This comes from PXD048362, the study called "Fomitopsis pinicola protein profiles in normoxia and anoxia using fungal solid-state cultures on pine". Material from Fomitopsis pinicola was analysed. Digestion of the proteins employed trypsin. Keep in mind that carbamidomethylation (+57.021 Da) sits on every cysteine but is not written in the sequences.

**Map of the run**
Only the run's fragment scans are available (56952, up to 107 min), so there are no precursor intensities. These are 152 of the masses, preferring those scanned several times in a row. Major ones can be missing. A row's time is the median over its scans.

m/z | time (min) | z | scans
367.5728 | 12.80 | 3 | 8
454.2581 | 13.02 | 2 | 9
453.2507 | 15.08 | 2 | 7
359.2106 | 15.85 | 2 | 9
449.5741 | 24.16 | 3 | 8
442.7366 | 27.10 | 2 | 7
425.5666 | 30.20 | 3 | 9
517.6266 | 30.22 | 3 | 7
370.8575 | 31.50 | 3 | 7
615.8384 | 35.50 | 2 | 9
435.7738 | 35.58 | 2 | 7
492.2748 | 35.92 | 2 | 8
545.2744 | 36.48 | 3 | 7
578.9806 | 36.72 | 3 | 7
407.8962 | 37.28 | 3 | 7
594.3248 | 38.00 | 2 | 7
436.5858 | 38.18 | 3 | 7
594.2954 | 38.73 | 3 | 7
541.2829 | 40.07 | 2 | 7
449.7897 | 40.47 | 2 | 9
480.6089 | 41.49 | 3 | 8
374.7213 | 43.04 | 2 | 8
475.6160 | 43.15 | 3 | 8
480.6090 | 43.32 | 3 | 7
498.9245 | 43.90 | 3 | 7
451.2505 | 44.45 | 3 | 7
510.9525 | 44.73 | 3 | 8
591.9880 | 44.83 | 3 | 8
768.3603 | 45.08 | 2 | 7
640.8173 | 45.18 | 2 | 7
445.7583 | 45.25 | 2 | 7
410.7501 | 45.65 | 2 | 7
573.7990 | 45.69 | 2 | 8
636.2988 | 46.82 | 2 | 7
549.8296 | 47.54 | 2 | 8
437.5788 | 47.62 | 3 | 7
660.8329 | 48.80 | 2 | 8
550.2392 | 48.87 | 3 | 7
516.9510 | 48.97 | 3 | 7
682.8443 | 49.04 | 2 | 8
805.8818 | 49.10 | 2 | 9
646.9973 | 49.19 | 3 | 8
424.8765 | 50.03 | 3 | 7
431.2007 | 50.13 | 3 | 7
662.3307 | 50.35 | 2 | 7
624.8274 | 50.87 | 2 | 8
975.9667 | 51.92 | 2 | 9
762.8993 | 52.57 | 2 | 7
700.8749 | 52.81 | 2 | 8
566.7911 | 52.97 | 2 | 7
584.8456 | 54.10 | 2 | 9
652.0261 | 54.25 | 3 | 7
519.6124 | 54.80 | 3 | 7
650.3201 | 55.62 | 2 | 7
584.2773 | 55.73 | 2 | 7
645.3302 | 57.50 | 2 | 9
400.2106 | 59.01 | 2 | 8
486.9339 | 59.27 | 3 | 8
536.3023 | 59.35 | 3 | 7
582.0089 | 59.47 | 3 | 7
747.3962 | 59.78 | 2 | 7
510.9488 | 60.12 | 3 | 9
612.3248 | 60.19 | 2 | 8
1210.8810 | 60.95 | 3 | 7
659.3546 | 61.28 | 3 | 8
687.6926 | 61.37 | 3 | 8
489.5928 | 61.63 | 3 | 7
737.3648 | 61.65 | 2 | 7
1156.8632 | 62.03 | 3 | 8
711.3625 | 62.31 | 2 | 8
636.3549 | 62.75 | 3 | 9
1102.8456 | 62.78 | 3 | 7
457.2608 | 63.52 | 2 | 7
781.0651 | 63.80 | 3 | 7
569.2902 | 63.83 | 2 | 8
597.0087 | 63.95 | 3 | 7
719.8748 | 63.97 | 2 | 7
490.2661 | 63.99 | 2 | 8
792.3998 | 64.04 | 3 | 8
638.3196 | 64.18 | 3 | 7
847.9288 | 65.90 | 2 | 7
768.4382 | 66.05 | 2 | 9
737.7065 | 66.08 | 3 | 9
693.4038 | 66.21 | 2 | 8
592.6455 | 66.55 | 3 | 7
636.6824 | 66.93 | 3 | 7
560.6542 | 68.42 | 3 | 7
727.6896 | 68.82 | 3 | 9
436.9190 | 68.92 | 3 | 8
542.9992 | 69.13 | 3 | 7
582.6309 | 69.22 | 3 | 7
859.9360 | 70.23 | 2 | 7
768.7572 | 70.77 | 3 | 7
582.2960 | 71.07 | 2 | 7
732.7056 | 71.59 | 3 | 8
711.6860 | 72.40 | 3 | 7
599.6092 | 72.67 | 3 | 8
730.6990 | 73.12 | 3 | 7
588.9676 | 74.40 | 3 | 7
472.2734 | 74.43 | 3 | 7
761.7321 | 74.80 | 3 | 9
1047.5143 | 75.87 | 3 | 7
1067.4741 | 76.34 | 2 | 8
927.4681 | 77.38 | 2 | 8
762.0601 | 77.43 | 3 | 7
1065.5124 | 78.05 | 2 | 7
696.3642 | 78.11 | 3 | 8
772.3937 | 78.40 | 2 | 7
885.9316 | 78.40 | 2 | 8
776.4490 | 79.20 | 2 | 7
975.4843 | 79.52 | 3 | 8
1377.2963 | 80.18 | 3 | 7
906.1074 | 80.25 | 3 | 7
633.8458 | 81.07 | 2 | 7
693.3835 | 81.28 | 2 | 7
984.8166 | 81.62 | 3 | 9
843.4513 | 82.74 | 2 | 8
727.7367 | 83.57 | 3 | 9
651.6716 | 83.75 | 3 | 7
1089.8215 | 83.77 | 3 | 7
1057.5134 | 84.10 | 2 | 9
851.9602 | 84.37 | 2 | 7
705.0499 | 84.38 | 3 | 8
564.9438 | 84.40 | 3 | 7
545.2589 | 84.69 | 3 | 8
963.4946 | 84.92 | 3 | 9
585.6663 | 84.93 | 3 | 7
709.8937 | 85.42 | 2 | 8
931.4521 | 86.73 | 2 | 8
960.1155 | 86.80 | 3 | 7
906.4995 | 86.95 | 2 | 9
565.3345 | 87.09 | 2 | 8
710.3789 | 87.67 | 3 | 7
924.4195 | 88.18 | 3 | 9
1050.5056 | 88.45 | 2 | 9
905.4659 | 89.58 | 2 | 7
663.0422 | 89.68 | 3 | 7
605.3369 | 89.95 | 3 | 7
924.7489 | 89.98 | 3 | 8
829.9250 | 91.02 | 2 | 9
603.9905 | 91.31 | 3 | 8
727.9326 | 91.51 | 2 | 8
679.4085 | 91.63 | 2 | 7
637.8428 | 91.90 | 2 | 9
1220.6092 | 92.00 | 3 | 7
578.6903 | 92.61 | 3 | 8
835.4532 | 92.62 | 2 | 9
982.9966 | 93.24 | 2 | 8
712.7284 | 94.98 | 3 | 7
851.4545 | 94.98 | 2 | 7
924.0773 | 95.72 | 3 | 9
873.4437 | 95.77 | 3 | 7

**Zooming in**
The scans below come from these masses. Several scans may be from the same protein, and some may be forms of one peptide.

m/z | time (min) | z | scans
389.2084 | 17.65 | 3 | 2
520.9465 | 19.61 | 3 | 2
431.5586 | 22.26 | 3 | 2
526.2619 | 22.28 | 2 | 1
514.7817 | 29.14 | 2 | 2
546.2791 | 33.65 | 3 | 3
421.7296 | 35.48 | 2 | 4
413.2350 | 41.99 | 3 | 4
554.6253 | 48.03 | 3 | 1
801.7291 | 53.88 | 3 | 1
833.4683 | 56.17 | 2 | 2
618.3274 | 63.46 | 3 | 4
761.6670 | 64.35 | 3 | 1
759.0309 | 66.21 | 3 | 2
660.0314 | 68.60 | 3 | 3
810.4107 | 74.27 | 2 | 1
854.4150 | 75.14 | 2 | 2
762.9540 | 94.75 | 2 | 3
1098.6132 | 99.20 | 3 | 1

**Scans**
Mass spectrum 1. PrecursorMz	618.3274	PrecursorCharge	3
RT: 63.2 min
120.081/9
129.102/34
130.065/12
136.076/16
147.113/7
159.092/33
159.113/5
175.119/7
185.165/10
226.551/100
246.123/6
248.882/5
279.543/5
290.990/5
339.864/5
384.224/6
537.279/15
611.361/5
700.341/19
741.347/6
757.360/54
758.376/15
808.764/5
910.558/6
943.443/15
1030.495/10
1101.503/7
Shortlist:
1) VLKPGGSLASWGYSQFR (0.90)
Interpreted peaks:
120.081/9 imm. F
129.102/34 unassigned
130.065/12 unassigned
136.076/16 imm. Y
147.113/7 unassigned
159.092/33 imm. W
159.113/5 unassigned
175.119/7 y1
185.165/10 a2
226.551/100 unassigned
246.123/6 unassigned
248.882/5 unassigned
279.543/5 unassigned
290.990/5 unassigned
339.864/5 unassigned
384.224/6 unassigned
537.279/15 y4
611.361/5 unassigned
700.341/19 y5
741.347/6 unassigned
757.360/54 y6
758.376/15 unassigned
808.764/5 unassigned
910.558/6 unassigned
943.443/15 y7
1030.495/10 unassigned
1101.503/7 y9

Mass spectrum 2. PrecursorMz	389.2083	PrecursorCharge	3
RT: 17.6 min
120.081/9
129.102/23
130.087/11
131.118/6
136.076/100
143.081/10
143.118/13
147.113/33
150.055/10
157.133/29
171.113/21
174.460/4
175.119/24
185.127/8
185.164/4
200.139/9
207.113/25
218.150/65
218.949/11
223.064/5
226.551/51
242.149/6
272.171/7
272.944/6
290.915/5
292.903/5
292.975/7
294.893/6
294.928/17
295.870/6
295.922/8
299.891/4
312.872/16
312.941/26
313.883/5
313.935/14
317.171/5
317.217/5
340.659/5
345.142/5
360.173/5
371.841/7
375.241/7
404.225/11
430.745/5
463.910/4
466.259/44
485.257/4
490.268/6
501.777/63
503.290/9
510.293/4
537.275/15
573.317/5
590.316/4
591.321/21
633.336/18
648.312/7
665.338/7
Shortlist:
1) YAAARPTYPR (0.99)
Interpreted peaks:
120.081/9 unassigned
129.102/23 unassigned
130.087/11 unassigned
131.118/6 unassigned
136.076/100 imm. Y
143.081/10 unassigned
143.118/13 unassigned
147.113/33 unassigned
150.055/10 unassigned
157.133/29 unassigned
171.113/21 unassigned
174.460/4 unassigned
175.119/24 y1
185.127/8 unassigned
185.164/4 unassigned
200.139/9 unassigned
207.113/25 a2
218.150/65 unassigned
218.949/11 unassigned
223.064/5 unassigned
226.551/51 unassigned
242.149/6 unassigned
272.171/7 y2
272.944/6 unassigned
290.915/5 unassigned
292.903/5 unassigned
292.975/7 unassigned
294.893/6 unassigned
294.928/17 unassigned
295.870/6 unassigned
295.922/8 unassigned
299.891/4 unassigned
312.872/16 unassigned
312.941/26 unassigned
313.883/5 unassigned
313.935/14 unassigned
317.171/5 y5(2+)
317.217/5 unassigned
340.659/5 unassigned
345.142/5 unassigned
360.173/5 unassigned
371.841/7 unassigned
375.241/7 unassigned
404.225/11 unassigned
430.745/5 y7(2+)
463.910/4 unassigned
466.259/44 y8(2+)
485.257/4 unassigned
490.268/6 unassigned
501.777/63 y9(2+)
503.290/9 unassigned
510.293/4 unassigned
537.275/15 unassigned
573.317/5 unassigned
590.316/4 unassigned
591.321/21 unassigned
633.336/18 y5
648.312/7 unassigned
665.338/7 unassigned

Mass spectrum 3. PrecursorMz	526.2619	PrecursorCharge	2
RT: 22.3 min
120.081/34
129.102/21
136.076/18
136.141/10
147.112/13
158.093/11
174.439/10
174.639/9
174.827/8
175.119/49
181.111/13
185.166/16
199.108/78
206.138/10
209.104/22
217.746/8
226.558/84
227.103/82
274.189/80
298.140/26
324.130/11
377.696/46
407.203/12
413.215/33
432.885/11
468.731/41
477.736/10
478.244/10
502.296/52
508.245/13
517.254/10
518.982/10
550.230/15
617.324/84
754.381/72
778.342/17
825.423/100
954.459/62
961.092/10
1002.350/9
Shortlist:
1) PEAHDVEVR (0.99)
Interpreted peaks:
120.081/34 unassigned
129.102/21 unassigned
136.076/18 unassigned
136.141/10 unassigned
147.112/13 unassigned
158.093/11 y1-NH3
174.439/10 unassigned
174.639/9 unassigned
174.827/8 unassigned
175.119/49 y1
181.111/13 internal AH-CO
185.166/16 unassigned
199.108/78 a2
206.138/10 unassigned
209.104/22 internal AH
217.746/8 unassigned
226.558/84 unassigned
227.103/82 b2
274.189/80 y2
298.140/26 b3
324.130/11 internal AHD
377.696/46 y6(2+)
407.203/12 unassigned
413.215/33 y7(2+)
432.885/11 unassigned
468.731/41 y8-H2O(2+)
477.736/10 y8(2+)
478.244/10 unassigned
502.296/52 y4
508.245/13 unassigned
517.254/10 prec-H2O(2+)
518.982/10 unassigned
550.230/15 b5
617.324/84 y5
754.381/72 y6
778.342/17 b7
825.423/100 y7
954.459/62 y8
961.092/10 unassigned
1002.350/9 unassigned

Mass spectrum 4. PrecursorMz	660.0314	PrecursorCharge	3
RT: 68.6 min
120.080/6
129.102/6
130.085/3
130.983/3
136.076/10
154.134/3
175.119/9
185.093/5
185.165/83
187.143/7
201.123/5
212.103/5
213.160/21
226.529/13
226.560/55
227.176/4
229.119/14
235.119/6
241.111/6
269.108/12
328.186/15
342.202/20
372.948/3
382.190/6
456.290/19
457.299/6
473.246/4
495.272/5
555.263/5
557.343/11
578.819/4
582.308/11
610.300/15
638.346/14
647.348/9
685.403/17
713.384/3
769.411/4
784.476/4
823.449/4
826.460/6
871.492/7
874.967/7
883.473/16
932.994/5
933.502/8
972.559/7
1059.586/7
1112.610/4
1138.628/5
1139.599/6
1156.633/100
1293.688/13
Shortlist:
1) LVDLLMHPSTSVQTPALR (0.99)
Interpreted peaks:
120.080/6 unassigned
129.102/6 unassigned
130.085/3 unassigned
130.983/3 unassigned
136.076/10 unassigned
154.134/3 unassigned
175.119/9 y1
185.093/5 internal PS
185.165/83 a2
187.143/7 unassigned
201.123/5 internal DL-CO
212.103/5 unassigned
213.160/21 b2
226.529/13 unassigned
226.560/55 unassigned
227.176/4 internal LL
229.119/14 internal DL
235.119/6 internal HP
241.111/6 internal MH-CO
269.108/12 internal MH
328.186/15 b3
342.202/20 internal DLL
372.948/3 unassigned
382.190/6 internal LMH
456.290/19 y4
457.299/6 unassigned
473.246/4 internal DLLM
495.272/5 unassigned
555.263/5 unassigned
557.343/11 y5
578.819/4 y11(2+)
582.308/11 unassigned
610.300/15 unassigned
638.346/14 b12-H2O(2+)
647.348/9 b12(2+)
685.403/17 b6
713.384/3 unassigned
769.411/4 y14(2+)
784.476/4 y7
823.449/4 unassigned
826.460/6 unassigned
871.492/7 y8
874.967/7 y16-NH3(2+)
883.473/16 y16(2+)
932.994/5 y17(2+)
933.502/8 y17(2+)+i
972.559/7 y9
1059.586/7 y10
1112.610/4 unassigned
1138.628/5 y11-H2O
1139.599/6 y11-NH3
1156.633/100 y11
1293.688/13 b12

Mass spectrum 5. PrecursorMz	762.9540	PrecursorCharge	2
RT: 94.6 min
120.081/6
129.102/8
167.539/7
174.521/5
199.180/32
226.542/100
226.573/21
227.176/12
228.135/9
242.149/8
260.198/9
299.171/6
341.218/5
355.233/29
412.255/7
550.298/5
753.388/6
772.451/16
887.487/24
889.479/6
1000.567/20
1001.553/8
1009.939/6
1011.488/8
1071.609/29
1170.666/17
Shortlist:
1) IIQVALDGLDNILK (0.99)
Interpreted peaks:
120.081/6 unassigned
129.102/8 y1-H2O
167.539/7 unassigned
174.521/5 unassigned
199.180/32 a2
226.542/100 unassigned
226.573/21 unassigned
227.176/12 b2
228.135/9 internal QV
242.149/8 internal IQ
260.198/9 y2
299.171/6 internal QVA
341.218/5 internal IQV
355.233/29 b3
412.255/7 internal IQVA
550.298/5 unassigned
753.388/6 unassigned
772.451/16 y7
887.487/24 y8
889.479/6 unassigned
1000.567/20 y9
1001.553/8 unassigned
1009.939/6 unassigned
1011.488/8 unassigned
1071.609/29 y10
1170.666/17 y11

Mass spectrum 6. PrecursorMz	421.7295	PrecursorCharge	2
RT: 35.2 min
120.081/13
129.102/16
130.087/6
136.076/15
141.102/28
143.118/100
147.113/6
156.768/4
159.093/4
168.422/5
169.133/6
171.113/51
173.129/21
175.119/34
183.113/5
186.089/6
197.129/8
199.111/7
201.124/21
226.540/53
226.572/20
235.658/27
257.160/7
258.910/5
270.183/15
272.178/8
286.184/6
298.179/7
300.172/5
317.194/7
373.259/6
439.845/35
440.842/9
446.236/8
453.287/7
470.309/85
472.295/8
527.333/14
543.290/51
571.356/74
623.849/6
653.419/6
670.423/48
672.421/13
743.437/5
Shortlist:
1) LWPEAAR (0.90)
Interpreted peaks:
120.081/13 unassigned
129.102/16 unassigned
130.087/6 unassigned
136.076/15 unassigned
141.102/28 unassigned
143.118/100 unassigned
147.113/6 unassigned
156.768/4 unassigned
159.093/4 imm. W
168.422/5 unassigned
169.133/6 unassigned
171.113/51 unassigned
173.129/21 unassigned
175.119/34 y1
183.113/5 unassigned
186.089/6 unassigned
197.129/8 unassigned
199.111/7 unassigned
201.124/21 unassigned
226.540/53 unassigned
226.572/20 unassigned
235.658/27 unassigned
257.160/7 unassigned
258.910/5 unassigned
270.183/15 unassigned
272.178/8 a2
286.184/6 unassigned
298.179/7 unassigned
300.172/5 b2
317.194/7 y3
373.259/6 unassigned
439.845/35 unassigned
440.842/9 unassigned
446.236/8 y4
453.287/7 unassigned
470.309/85 unassigned
472.295/8 unassigned
527.333/14 unassigned
543.290/51 y5
571.356/74 unassigned
623.849/6 unassigned
653.419/6 unassigned
670.423/48 unassigned
672.421/13 unassigned
743.437/5 unassigned

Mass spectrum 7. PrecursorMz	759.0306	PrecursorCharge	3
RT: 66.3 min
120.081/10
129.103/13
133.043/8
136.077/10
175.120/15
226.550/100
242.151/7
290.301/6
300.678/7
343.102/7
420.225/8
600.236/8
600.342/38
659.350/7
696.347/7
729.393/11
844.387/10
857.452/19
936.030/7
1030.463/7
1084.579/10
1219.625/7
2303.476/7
Shortlist:
1) EACWAISNATSGGLQEPSQIR (0.90)
Interpreted peaks:
120.081/10 unassigned
129.103/13 unassigned
133.043/8 imm. C(cam)
136.077/10 unassigned
175.120/15 y1
226.550/100 unassigned
242.151/7 unassigned
290.301/6 unassigned
300.678/7 y5(2+)
343.102/7 unassigned
420.225/8 y7-H2O(2+)
600.236/8 unassigned
600.342/38 unassigned
659.350/7 unassigned
696.347/7 unassigned
729.393/11 y6
844.387/10 unassigned
857.452/19 y7
936.030/7 unassigned
1030.463/7 unassigned
1084.579/10 y10
1219.625/7 unassigned
2303.476/7 unassigned

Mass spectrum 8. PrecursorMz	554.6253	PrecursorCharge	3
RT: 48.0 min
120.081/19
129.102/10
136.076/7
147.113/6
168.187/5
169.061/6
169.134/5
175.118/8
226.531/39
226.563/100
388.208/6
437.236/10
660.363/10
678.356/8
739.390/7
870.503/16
Shortlist:
1) KKQPQYNTVDDAVR (0.55)
2) GQPGTHDVPLGSDILR (0.15)
More than one peptide fits the precursor and some of the fragments.
Interpreted peaks, taking the likeliest candidate:
120.081/19 unassigned
129.102/10 b2(2+)
136.076/7 imm. Y
147.113/6 unassigned
168.187/5 unassigned
169.061/6 unassigned
169.134/5 unassigned
175.118/8 y1
226.531/39 unassigned
226.563/100 unassigned
388.208/6 y7(2+)
437.236/10 unassigned
660.363/10 unassigned
678.356/8 unassigned
739.390/7 unassigned
870.503/16 unassigned

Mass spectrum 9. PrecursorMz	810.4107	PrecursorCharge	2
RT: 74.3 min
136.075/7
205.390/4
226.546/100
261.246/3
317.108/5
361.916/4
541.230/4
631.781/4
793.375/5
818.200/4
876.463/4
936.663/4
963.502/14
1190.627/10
Shortlist:
1) SDNLGAVSGLAAQFGGR (0.90)
Interpreted peaks:
136.075/7 unassigned
205.390/4 unassigned
226.546/100 unassigned
261.246/3 unassigned
317.108/5 b3
361.916/4 unassigned
541.230/4 b6-NH3
631.781/4 unassigned
793.375/5 unassigned
818.200/4 unassigned
876.463/4 y9
936.663/4 unassigned
963.502/14 y10
1190.627/10 y13

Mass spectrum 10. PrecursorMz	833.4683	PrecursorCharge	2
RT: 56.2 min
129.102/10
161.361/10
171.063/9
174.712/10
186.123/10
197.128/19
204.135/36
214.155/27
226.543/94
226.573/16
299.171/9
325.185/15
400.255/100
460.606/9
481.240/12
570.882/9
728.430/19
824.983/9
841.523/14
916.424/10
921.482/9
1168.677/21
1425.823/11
Shortlist: no peptide assigned

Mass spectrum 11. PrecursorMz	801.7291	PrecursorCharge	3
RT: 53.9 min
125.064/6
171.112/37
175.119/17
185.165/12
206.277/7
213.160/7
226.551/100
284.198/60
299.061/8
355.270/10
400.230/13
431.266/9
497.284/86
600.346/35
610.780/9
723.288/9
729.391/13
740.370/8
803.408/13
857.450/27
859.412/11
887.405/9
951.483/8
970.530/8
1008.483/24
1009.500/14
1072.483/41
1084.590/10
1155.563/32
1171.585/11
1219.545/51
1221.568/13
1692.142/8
Relative to scan 7, this peptide measures about 128.10 Da heavier. Recurring here: scan 7's y1, y6 and y7.
Shortlist:
1) KEACWAISNATSGGLQEPSQIR (0.90)
Interpreted peaks:
125.064/6 unassigned
171.112/37 unassigned
175.119/17 y1
185.165/12 unassigned
206.277/7 unassigned
213.160/7 unassigned
226.551/100 unassigned
284.198/60 unassigned
299.061/8 unassigned
355.270/10 unassigned
400.230/13 unassigned
431.266/9 unassigned
497.284/86 unassigned
600.346/35 y5
610.780/9 unassigned
723.288/9 unassigned
729.391/13 y6
740.370/8 unassigned
803.408/13 unassigned
857.450/27 y7
859.412/11 b7
887.405/9 unassigned
951.483/8 unassigned
970.530/8 y8
1008.483/24 unassigned
1009.500/14 unassigned
1072.483/41 unassigned
1084.590/10 unassigned
1155.563/32 unassigned
1171.585/11 unassigned
1219.545/51 unassigned
1221.568/13 unassigned
1692.142/8 unassigned

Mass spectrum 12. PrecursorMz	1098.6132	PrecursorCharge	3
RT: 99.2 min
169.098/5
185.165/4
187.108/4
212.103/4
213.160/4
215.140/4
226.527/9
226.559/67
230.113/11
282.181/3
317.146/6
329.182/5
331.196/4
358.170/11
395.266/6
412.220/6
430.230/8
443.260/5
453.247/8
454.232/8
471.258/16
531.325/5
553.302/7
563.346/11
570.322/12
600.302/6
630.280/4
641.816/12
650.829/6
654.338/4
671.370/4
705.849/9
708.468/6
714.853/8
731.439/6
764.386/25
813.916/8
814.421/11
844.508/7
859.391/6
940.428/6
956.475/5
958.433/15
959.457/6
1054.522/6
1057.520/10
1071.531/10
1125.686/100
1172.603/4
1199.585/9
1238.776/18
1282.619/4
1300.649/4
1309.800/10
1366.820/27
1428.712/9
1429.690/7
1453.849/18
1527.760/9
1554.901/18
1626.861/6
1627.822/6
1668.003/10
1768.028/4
Shortlist:
1) SVGNIVTGDDLQTQVVITSGALPALLSLLSSPK (0.99)
Interpreted peaks:
169.098/5 b2-H2O
185.165/4 internal IV-CO
187.108/4 b2
212.103/4 internal QT-H2O
213.160/4 internal IV
215.140/4 internal IT
226.527/9 unassigned
226.559/67 unassigned
230.113/11 internal QT
282.181/3 internal ALP
317.146/6 internal TSGA
329.182/5 internal TQV
331.196/4 y3
358.170/11 b4
395.266/6 internal LPAL
412.220/6 unassigned
430.230/8 unassigned
443.260/5 a5
453.247/8 b5-H2O
454.232/8 b5-NH3
471.258/16 b5
531.325/5 unassigned
553.302/7 b6-NH3
563.346/11 y11(2+)
570.322/12 b6
600.302/6 unassigned
630.280/4 unassigned
641.816/12 unassigned
650.829/6 unassigned
654.338/4 b7-NH3
671.370/4 b7
705.849/9 unassigned
708.468/6 unassigned
714.853/8 unassigned
731.439/6 y7
764.386/25 unassigned
813.916/8 unassigned
814.421/11 unassigned
844.508/7 y8
859.391/6 unassigned
940.428/6 b10-H2O
956.475/5 unassigned
958.433/15 b10
959.457/6 unassigned
1054.522/6 b11-NH3
1057.520/10 unassigned
1071.531/10 b11
1125.686/100 y11
1172.603/4 unassigned
1199.585/9 b12
1238.776/18 y12
1282.619/4 b13-H2O
1300.649/4 b13
1309.800/10 y13
1366.820/27 y14
1428.712/9 b14
1429.690/7 unassigned
1453.849/18 y15
1527.760/9 b15
1554.901/18 y16
1626.861/6 b16
1627.822/6 unassigned
1668.003/10 y17
1768.028/4 unassigned

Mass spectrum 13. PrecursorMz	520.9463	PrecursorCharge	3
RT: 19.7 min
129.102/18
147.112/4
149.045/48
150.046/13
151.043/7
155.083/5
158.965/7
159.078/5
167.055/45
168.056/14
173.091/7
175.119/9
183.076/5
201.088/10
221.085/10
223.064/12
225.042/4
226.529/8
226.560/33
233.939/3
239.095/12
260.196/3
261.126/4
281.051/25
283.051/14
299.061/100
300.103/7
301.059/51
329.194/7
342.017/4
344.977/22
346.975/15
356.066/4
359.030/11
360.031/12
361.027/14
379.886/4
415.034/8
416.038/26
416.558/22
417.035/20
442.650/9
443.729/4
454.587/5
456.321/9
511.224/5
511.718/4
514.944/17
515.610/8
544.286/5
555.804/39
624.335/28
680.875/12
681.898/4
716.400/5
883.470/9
Shortlist:
1) EALHARPEINTPGR (0.99)
Interpreted peaks:
129.102/18 unassigned
147.112/4 unassigned
149.045/48 unassigned
150.046/13 unassigned
151.043/7 unassigned
155.083/5 unassigned
158.965/7 unassigned
159.078/5 unassigned
167.055/45 unassigned
168.056/14 unassigned
173.091/7 a2
175.119/9 y1
183.076/5 b2-H2O
201.088/10 b2
221.085/10 unassigned
223.064/12 unassigned
225.042/4 unassigned
226.529/8 unassigned
226.560/33 unassigned
233.939/3 unassigned
239.095/12 unassigned
260.196/3 unassigned
261.126/4 unassigned
281.051/25 unassigned
283.051/14 unassigned
299.061/100 unassigned
300.103/7 unassigned
301.059/51 unassigned
329.194/7 y3
342.017/4 unassigned
344.977/22 unassigned
346.975/15 unassigned
356.066/4 unassigned
359.030/11 unassigned
360.031/12 unassigned
361.027/14 unassigned
379.886/4 unassigned
415.034/8 unassigned
416.038/26 unassigned
416.558/22 y11(3+)
417.035/20 unassigned
442.650/9 unassigned
443.729/4 b8-H2O(2+)
454.587/5 unassigned
456.321/9 unassigned
511.224/5 unassigned
511.718/4 unassigned
514.944/17 prec-H2O(3+)
515.610/8 unassigned
544.286/5 y5
555.804/39 y10(2+)
624.335/28 y11(2+)
680.875/12 y12(2+)
681.898/4 unassigned
716.400/5 y13(2+)
883.470/9 y8

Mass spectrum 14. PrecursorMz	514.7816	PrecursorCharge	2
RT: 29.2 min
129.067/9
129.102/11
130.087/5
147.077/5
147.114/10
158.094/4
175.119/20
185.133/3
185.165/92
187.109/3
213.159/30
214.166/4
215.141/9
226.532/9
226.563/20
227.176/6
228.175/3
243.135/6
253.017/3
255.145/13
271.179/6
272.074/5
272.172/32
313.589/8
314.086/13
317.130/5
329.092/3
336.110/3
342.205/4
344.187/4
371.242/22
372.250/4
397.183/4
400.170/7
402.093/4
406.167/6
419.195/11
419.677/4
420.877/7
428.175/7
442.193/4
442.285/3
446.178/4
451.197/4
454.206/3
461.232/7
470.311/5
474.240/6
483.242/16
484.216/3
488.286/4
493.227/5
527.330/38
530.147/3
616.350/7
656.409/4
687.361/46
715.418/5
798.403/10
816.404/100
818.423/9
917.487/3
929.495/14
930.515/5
Shortlist:
1) VIECGVVPR (0.99)
Interpreted peaks:
129.067/9 unassigned
129.102/11 unassigned
130.087/5 unassigned
147.077/5 unassigned
147.114/10 unassigned
158.094/4 y1-NH3
175.119/20 y1
185.133/3 unassigned
185.165/92 a2
187.109/3 unassigned
213.159/30 b2
214.166/4 unassigned
215.141/9 internal IE-CO
226.532/9 unassigned
226.563/20 unassigned
227.176/6 unassigned
228.175/3 unassigned
243.135/6 internal IE
253.017/3 unassigned
255.145/13 y2-NH3
271.179/6 unassigned
272.074/5 unassigned
272.172/32 y2
313.589/8 unassigned
314.086/13 unassigned
317.130/5 internal CGV
329.092/3 unassigned
336.110/3 unassigned
342.205/4 b3
344.187/4 y6(2+)
371.242/22 y3
372.250/4 unassigned
397.183/4 unassigned
400.170/7 unassigned
402.093/4 unassigned
406.167/6 unassigned
419.195/11 unassigned
419.677/4 unassigned
420.877/7 unassigned
428.175/7 unassigned
442.193/4 unassigned
442.285/3 unassigned
446.178/4 unassigned
451.197/4 unassigned
454.206/3 unassigned
461.232/7 unassigned
470.311/5 y4
474.240/6 unassigned
483.242/16 unassigned
484.216/3 b4-H2O
488.286/4 unassigned
493.227/5 unassigned
527.330/38 y5
530.147/3 unassigned
616.350/7 unassigned
656.409/4 unassigned
687.361/46 y6
715.418/5 unassigned
798.403/10 y7-H2O
816.404/100 y7
818.423/9 unassigned
917.487/3 unassigned
929.495/14 y8
930.515/5 unassigned

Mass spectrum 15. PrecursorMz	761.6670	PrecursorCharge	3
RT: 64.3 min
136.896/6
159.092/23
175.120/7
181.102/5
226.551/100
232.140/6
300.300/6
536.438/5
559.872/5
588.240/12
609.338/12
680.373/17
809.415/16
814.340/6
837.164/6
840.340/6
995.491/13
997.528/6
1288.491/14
Shortlist:
1) HGEYTPEEDTEWEAYTLGR (0.90)
Interpreted peaks:
136.896/6 unassigned
159.092/23 imm. W
175.120/7 y1
181.102/5 unassigned
226.551/100 unassigned
232.140/6 y2
300.300/6 unassigned
536.438/5 unassigned
559.872/5 unassigned
588.240/12 b5
609.338/12 y5
680.373/17 y6
809.415/16 y7
814.340/6 b7
837.164/6 unassigned
840.340/6 unassigned
995.491/13 y8
997.528/6 unassigned
1288.491/14 b11

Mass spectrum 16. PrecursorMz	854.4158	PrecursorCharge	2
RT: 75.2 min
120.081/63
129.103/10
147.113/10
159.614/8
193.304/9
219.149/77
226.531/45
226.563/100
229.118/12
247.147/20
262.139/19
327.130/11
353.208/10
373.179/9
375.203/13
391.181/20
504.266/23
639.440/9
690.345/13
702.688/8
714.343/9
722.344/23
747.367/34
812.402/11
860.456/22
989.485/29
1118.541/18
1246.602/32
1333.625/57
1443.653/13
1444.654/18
Shortlist:
1) FVQSGAEELGWLEDK (0.99)
Interpreted peaks:
120.081/63 imm. F
129.103/10 y1-H2O
147.113/10 y1
159.614/8 unassigned
193.304/9 unassigned
219.149/77 a2
226.531/45 unassigned
226.563/100 unassigned
229.118/12 unassigned
247.147/20 b2
262.139/19 y2
327.130/11 unassigned
353.208/10 unassigned
373.179/9 unassigned
375.203/13 b3
391.181/20 y3
504.266/23 y4
639.440/9 unassigned
690.345/13 y5
702.688/8 unassigned
714.343/9 unassigned
722.344/23 y13-H2O(2+)
747.367/34 y6
812.402/11 unassigned
860.456/22 y7
989.485/29 y8
1118.541/18 y9
1246.602/32 y11
1333.625/57 y12
1443.653/13 unassigned
1444.654/18 y13-NH3

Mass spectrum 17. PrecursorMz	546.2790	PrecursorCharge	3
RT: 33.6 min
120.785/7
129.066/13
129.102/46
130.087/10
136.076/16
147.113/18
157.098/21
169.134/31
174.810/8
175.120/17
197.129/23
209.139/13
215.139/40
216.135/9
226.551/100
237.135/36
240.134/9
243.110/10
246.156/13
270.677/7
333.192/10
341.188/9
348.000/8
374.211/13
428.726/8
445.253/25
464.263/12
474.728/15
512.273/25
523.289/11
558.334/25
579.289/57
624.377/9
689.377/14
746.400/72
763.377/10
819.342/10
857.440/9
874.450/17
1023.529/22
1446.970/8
Shortlist:
1) HVVGADPSQGMLAQAR (0.99)
Interpreted peaks:
120.785/7 unassigned
129.066/13 internal GA
129.102/46 internal VG-CO
130.087/10 unassigned
136.076/16 unassigned
147.113/18 unassigned
157.098/21 internal VG
169.134/31 unassigned
174.810/8 unassigned
175.120/17 y1
197.129/23 unassigned
209.139/13 a2
215.139/40 unassigned
216.135/9 unassigned
226.551/100 unassigned
237.135/36 b2
240.134/9 unassigned
243.110/10 unassigned
246.156/13 y2
270.677/7 unassigned
333.192/10 unassigned
341.188/9 unassigned
348.000/8 unassigned
374.211/13 y3
428.726/8 unassigned
445.253/25 y4
464.263/12 b5
474.728/15 b10(2+)
512.273/25 unassigned
523.289/11 unassigned
558.334/25 y5
579.289/57 b6
624.377/9 unassigned
689.377/14 y6
746.400/72 y7
763.377/10 b8
819.342/10 unassigned
857.440/9 y8-NH3
874.450/17 y8
1023.529/22 unassigned
1446.970/8 unassigned

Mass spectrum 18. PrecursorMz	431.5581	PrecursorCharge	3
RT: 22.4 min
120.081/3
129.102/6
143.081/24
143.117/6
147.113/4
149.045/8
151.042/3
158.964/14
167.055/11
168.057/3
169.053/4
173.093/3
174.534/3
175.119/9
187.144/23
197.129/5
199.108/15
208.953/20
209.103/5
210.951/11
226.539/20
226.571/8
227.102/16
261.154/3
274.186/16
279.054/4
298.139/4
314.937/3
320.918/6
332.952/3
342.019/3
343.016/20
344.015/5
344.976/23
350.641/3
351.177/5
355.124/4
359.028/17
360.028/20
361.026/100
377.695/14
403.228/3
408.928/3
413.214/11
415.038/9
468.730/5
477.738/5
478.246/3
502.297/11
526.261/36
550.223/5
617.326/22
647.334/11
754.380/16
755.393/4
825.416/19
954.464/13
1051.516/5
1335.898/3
Against scan 3, the neutral mass is about 241.14 Da heavier. Shared peaks include that scan's y4, y5, y6, y6(2+), y7, y7(2+), y8 and y8(2+).
Shortlist:
1) AAVPEAHDVEVR (0.99)
Interpreted peaks:
120.081/3 unassigned
129.102/6 unassigned
143.081/24 b2
143.117/6 unassigned
147.113/4 unassigned
149.045/8 unassigned
151.042/3 unassigned
158.964/14 unassigned
167.055/11 unassigned
168.057/3 unassigned
169.053/4 unassigned
173.093/3 unassigned
174.534/3 unassigned
175.119/9 y1
187.144/23 unassigned
197.129/5 unassigned
199.108/15 unassigned
208.953/20 unassigned
209.103/5 unassigned
210.951/11 unassigned
226.539/20 unassigned
226.571/8 unassigned
227.102/16 unassigned
261.154/3 unassigned
274.186/16 y2
279.054/4 unassigned
298.139/4 internal PEA
314.937/3 unassigned
320.918/6 unassigned
332.952/3 unassigned
342.019/3 unassigned
343.016/20 unassigned
344.015/5 unassigned
344.976/23 unassigned
350.641/3 unassigned
351.177/5 y9(3+)
355.124/4 unassigned
359.028/17 unassigned
360.028/20 unassigned
361.026/100 unassigned
377.695/14 y6(2+)
403.228/3 y3
408.928/3 unassigned
413.214/11 y7(2+)
415.038/9 unassigned
468.730/5 y8-H2O(2+)
477.738/5 y8(2+)
478.246/3 unassigned
502.297/11 y4
526.261/36 y9(2+)
550.223/5 internal PEAHD
617.326/22 y5
647.334/11 unassigned
754.380/16 y6
755.393/4 unassigned
825.416/19 y7
954.464/13 y8
1051.516/5 y9
1335.898/3 unassigned

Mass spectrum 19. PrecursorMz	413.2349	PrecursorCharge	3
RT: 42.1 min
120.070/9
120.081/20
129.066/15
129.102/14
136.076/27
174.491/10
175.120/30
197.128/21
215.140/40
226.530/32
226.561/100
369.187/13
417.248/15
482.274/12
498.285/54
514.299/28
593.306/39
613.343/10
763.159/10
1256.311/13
Shortlist: unknown

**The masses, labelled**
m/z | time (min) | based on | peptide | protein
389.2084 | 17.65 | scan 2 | YAAARPTYPR | Methyltransferase type 11 domain-containing protein (S8FMF8)
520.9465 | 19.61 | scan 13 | EALHARPEINTPGR | Methyltransferase type 11 domain-containing protein (S8FMF8)
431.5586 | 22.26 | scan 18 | AAVPEAHDVEVR | Methyltransferase type 11 domain-containing protein (S8FMF8)
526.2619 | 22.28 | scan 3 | PEAHDVEVR | Methyltransferase type 11 domain-containing protein (S8FMF8)
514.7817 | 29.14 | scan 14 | VIECGVVPR | Importin subunit alpha (S8G0Z6)
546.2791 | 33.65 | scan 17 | HVVGADPSQGMLAQAR | Methyltransferase type 11 domain-containing protein (S8FMF8)
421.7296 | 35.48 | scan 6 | LWPEAAR | Methyltransferase type 11 domain-containing protein (S8FMF8)
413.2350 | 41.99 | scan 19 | no label | -
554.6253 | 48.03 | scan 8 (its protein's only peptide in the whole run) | KKQPQYNTVDDAVR (uncertain) | SIR2-domain-containing protein (A0A165RHN8), if the peptide is right (rests on one peptide)
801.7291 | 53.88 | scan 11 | KEACWAISNATSGGLQEPSQIR | Importin subunit alpha (S8G0Z6)
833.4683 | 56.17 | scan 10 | no label | -
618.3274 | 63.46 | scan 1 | VLKPGGSLASWGYSQFR | Methyltransferase type 11 domain-containing protein (S8FMF8)
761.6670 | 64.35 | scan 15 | HGEYTPEEDTEWEAYTLGR | Protein OS-9 homolog (S8ETC3)
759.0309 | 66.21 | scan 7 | EACWAISNATSGGLQEPSQIR | Importin subunit alpha (S8G0Z6)
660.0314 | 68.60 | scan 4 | LVDLLMHPSTSVQTPALR | Importin subunit alpha (S8G0Z6)
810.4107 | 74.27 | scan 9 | SDNLGAVSGLAAQFGGR | ACT domain-containing protein (S8DYQ0)
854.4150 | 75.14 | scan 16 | FVQSGAEELGWLEDK | Methyltransferase type 11 domain-containing protein (S8FMF8)
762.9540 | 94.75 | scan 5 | IIQVALDGLDNILK | Importin subunit alpha (S8G0Z6)
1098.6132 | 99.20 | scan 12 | SVGNIVTGDDLQTQVVITSGALPALLSLLSSPK | Importin subunit alpha (S8G0Z6)

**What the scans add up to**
- Scans 1, 2, 3, 6, 13, 16, 17 and 18: 8 peptides of Methyltransferase type 11 domain-containing protein (FOMPIDRAFT_1118218, S8FMF8, Fomitopsis schrenkii). These scans cover residues 14-23, 63-92, 95-109, 128-151 and 253-264 of its 303 residues.
- Scans 4, 5, 7, 11, 12 and 14: 6 peptides of Importin subunit alpha (FOMPIDRAFT_1028341, S8G0Z6, Fomitopsis schrenkii). These scans cover residues 109-117, 287-337, 384-405 and 427-440 of its 533 residues.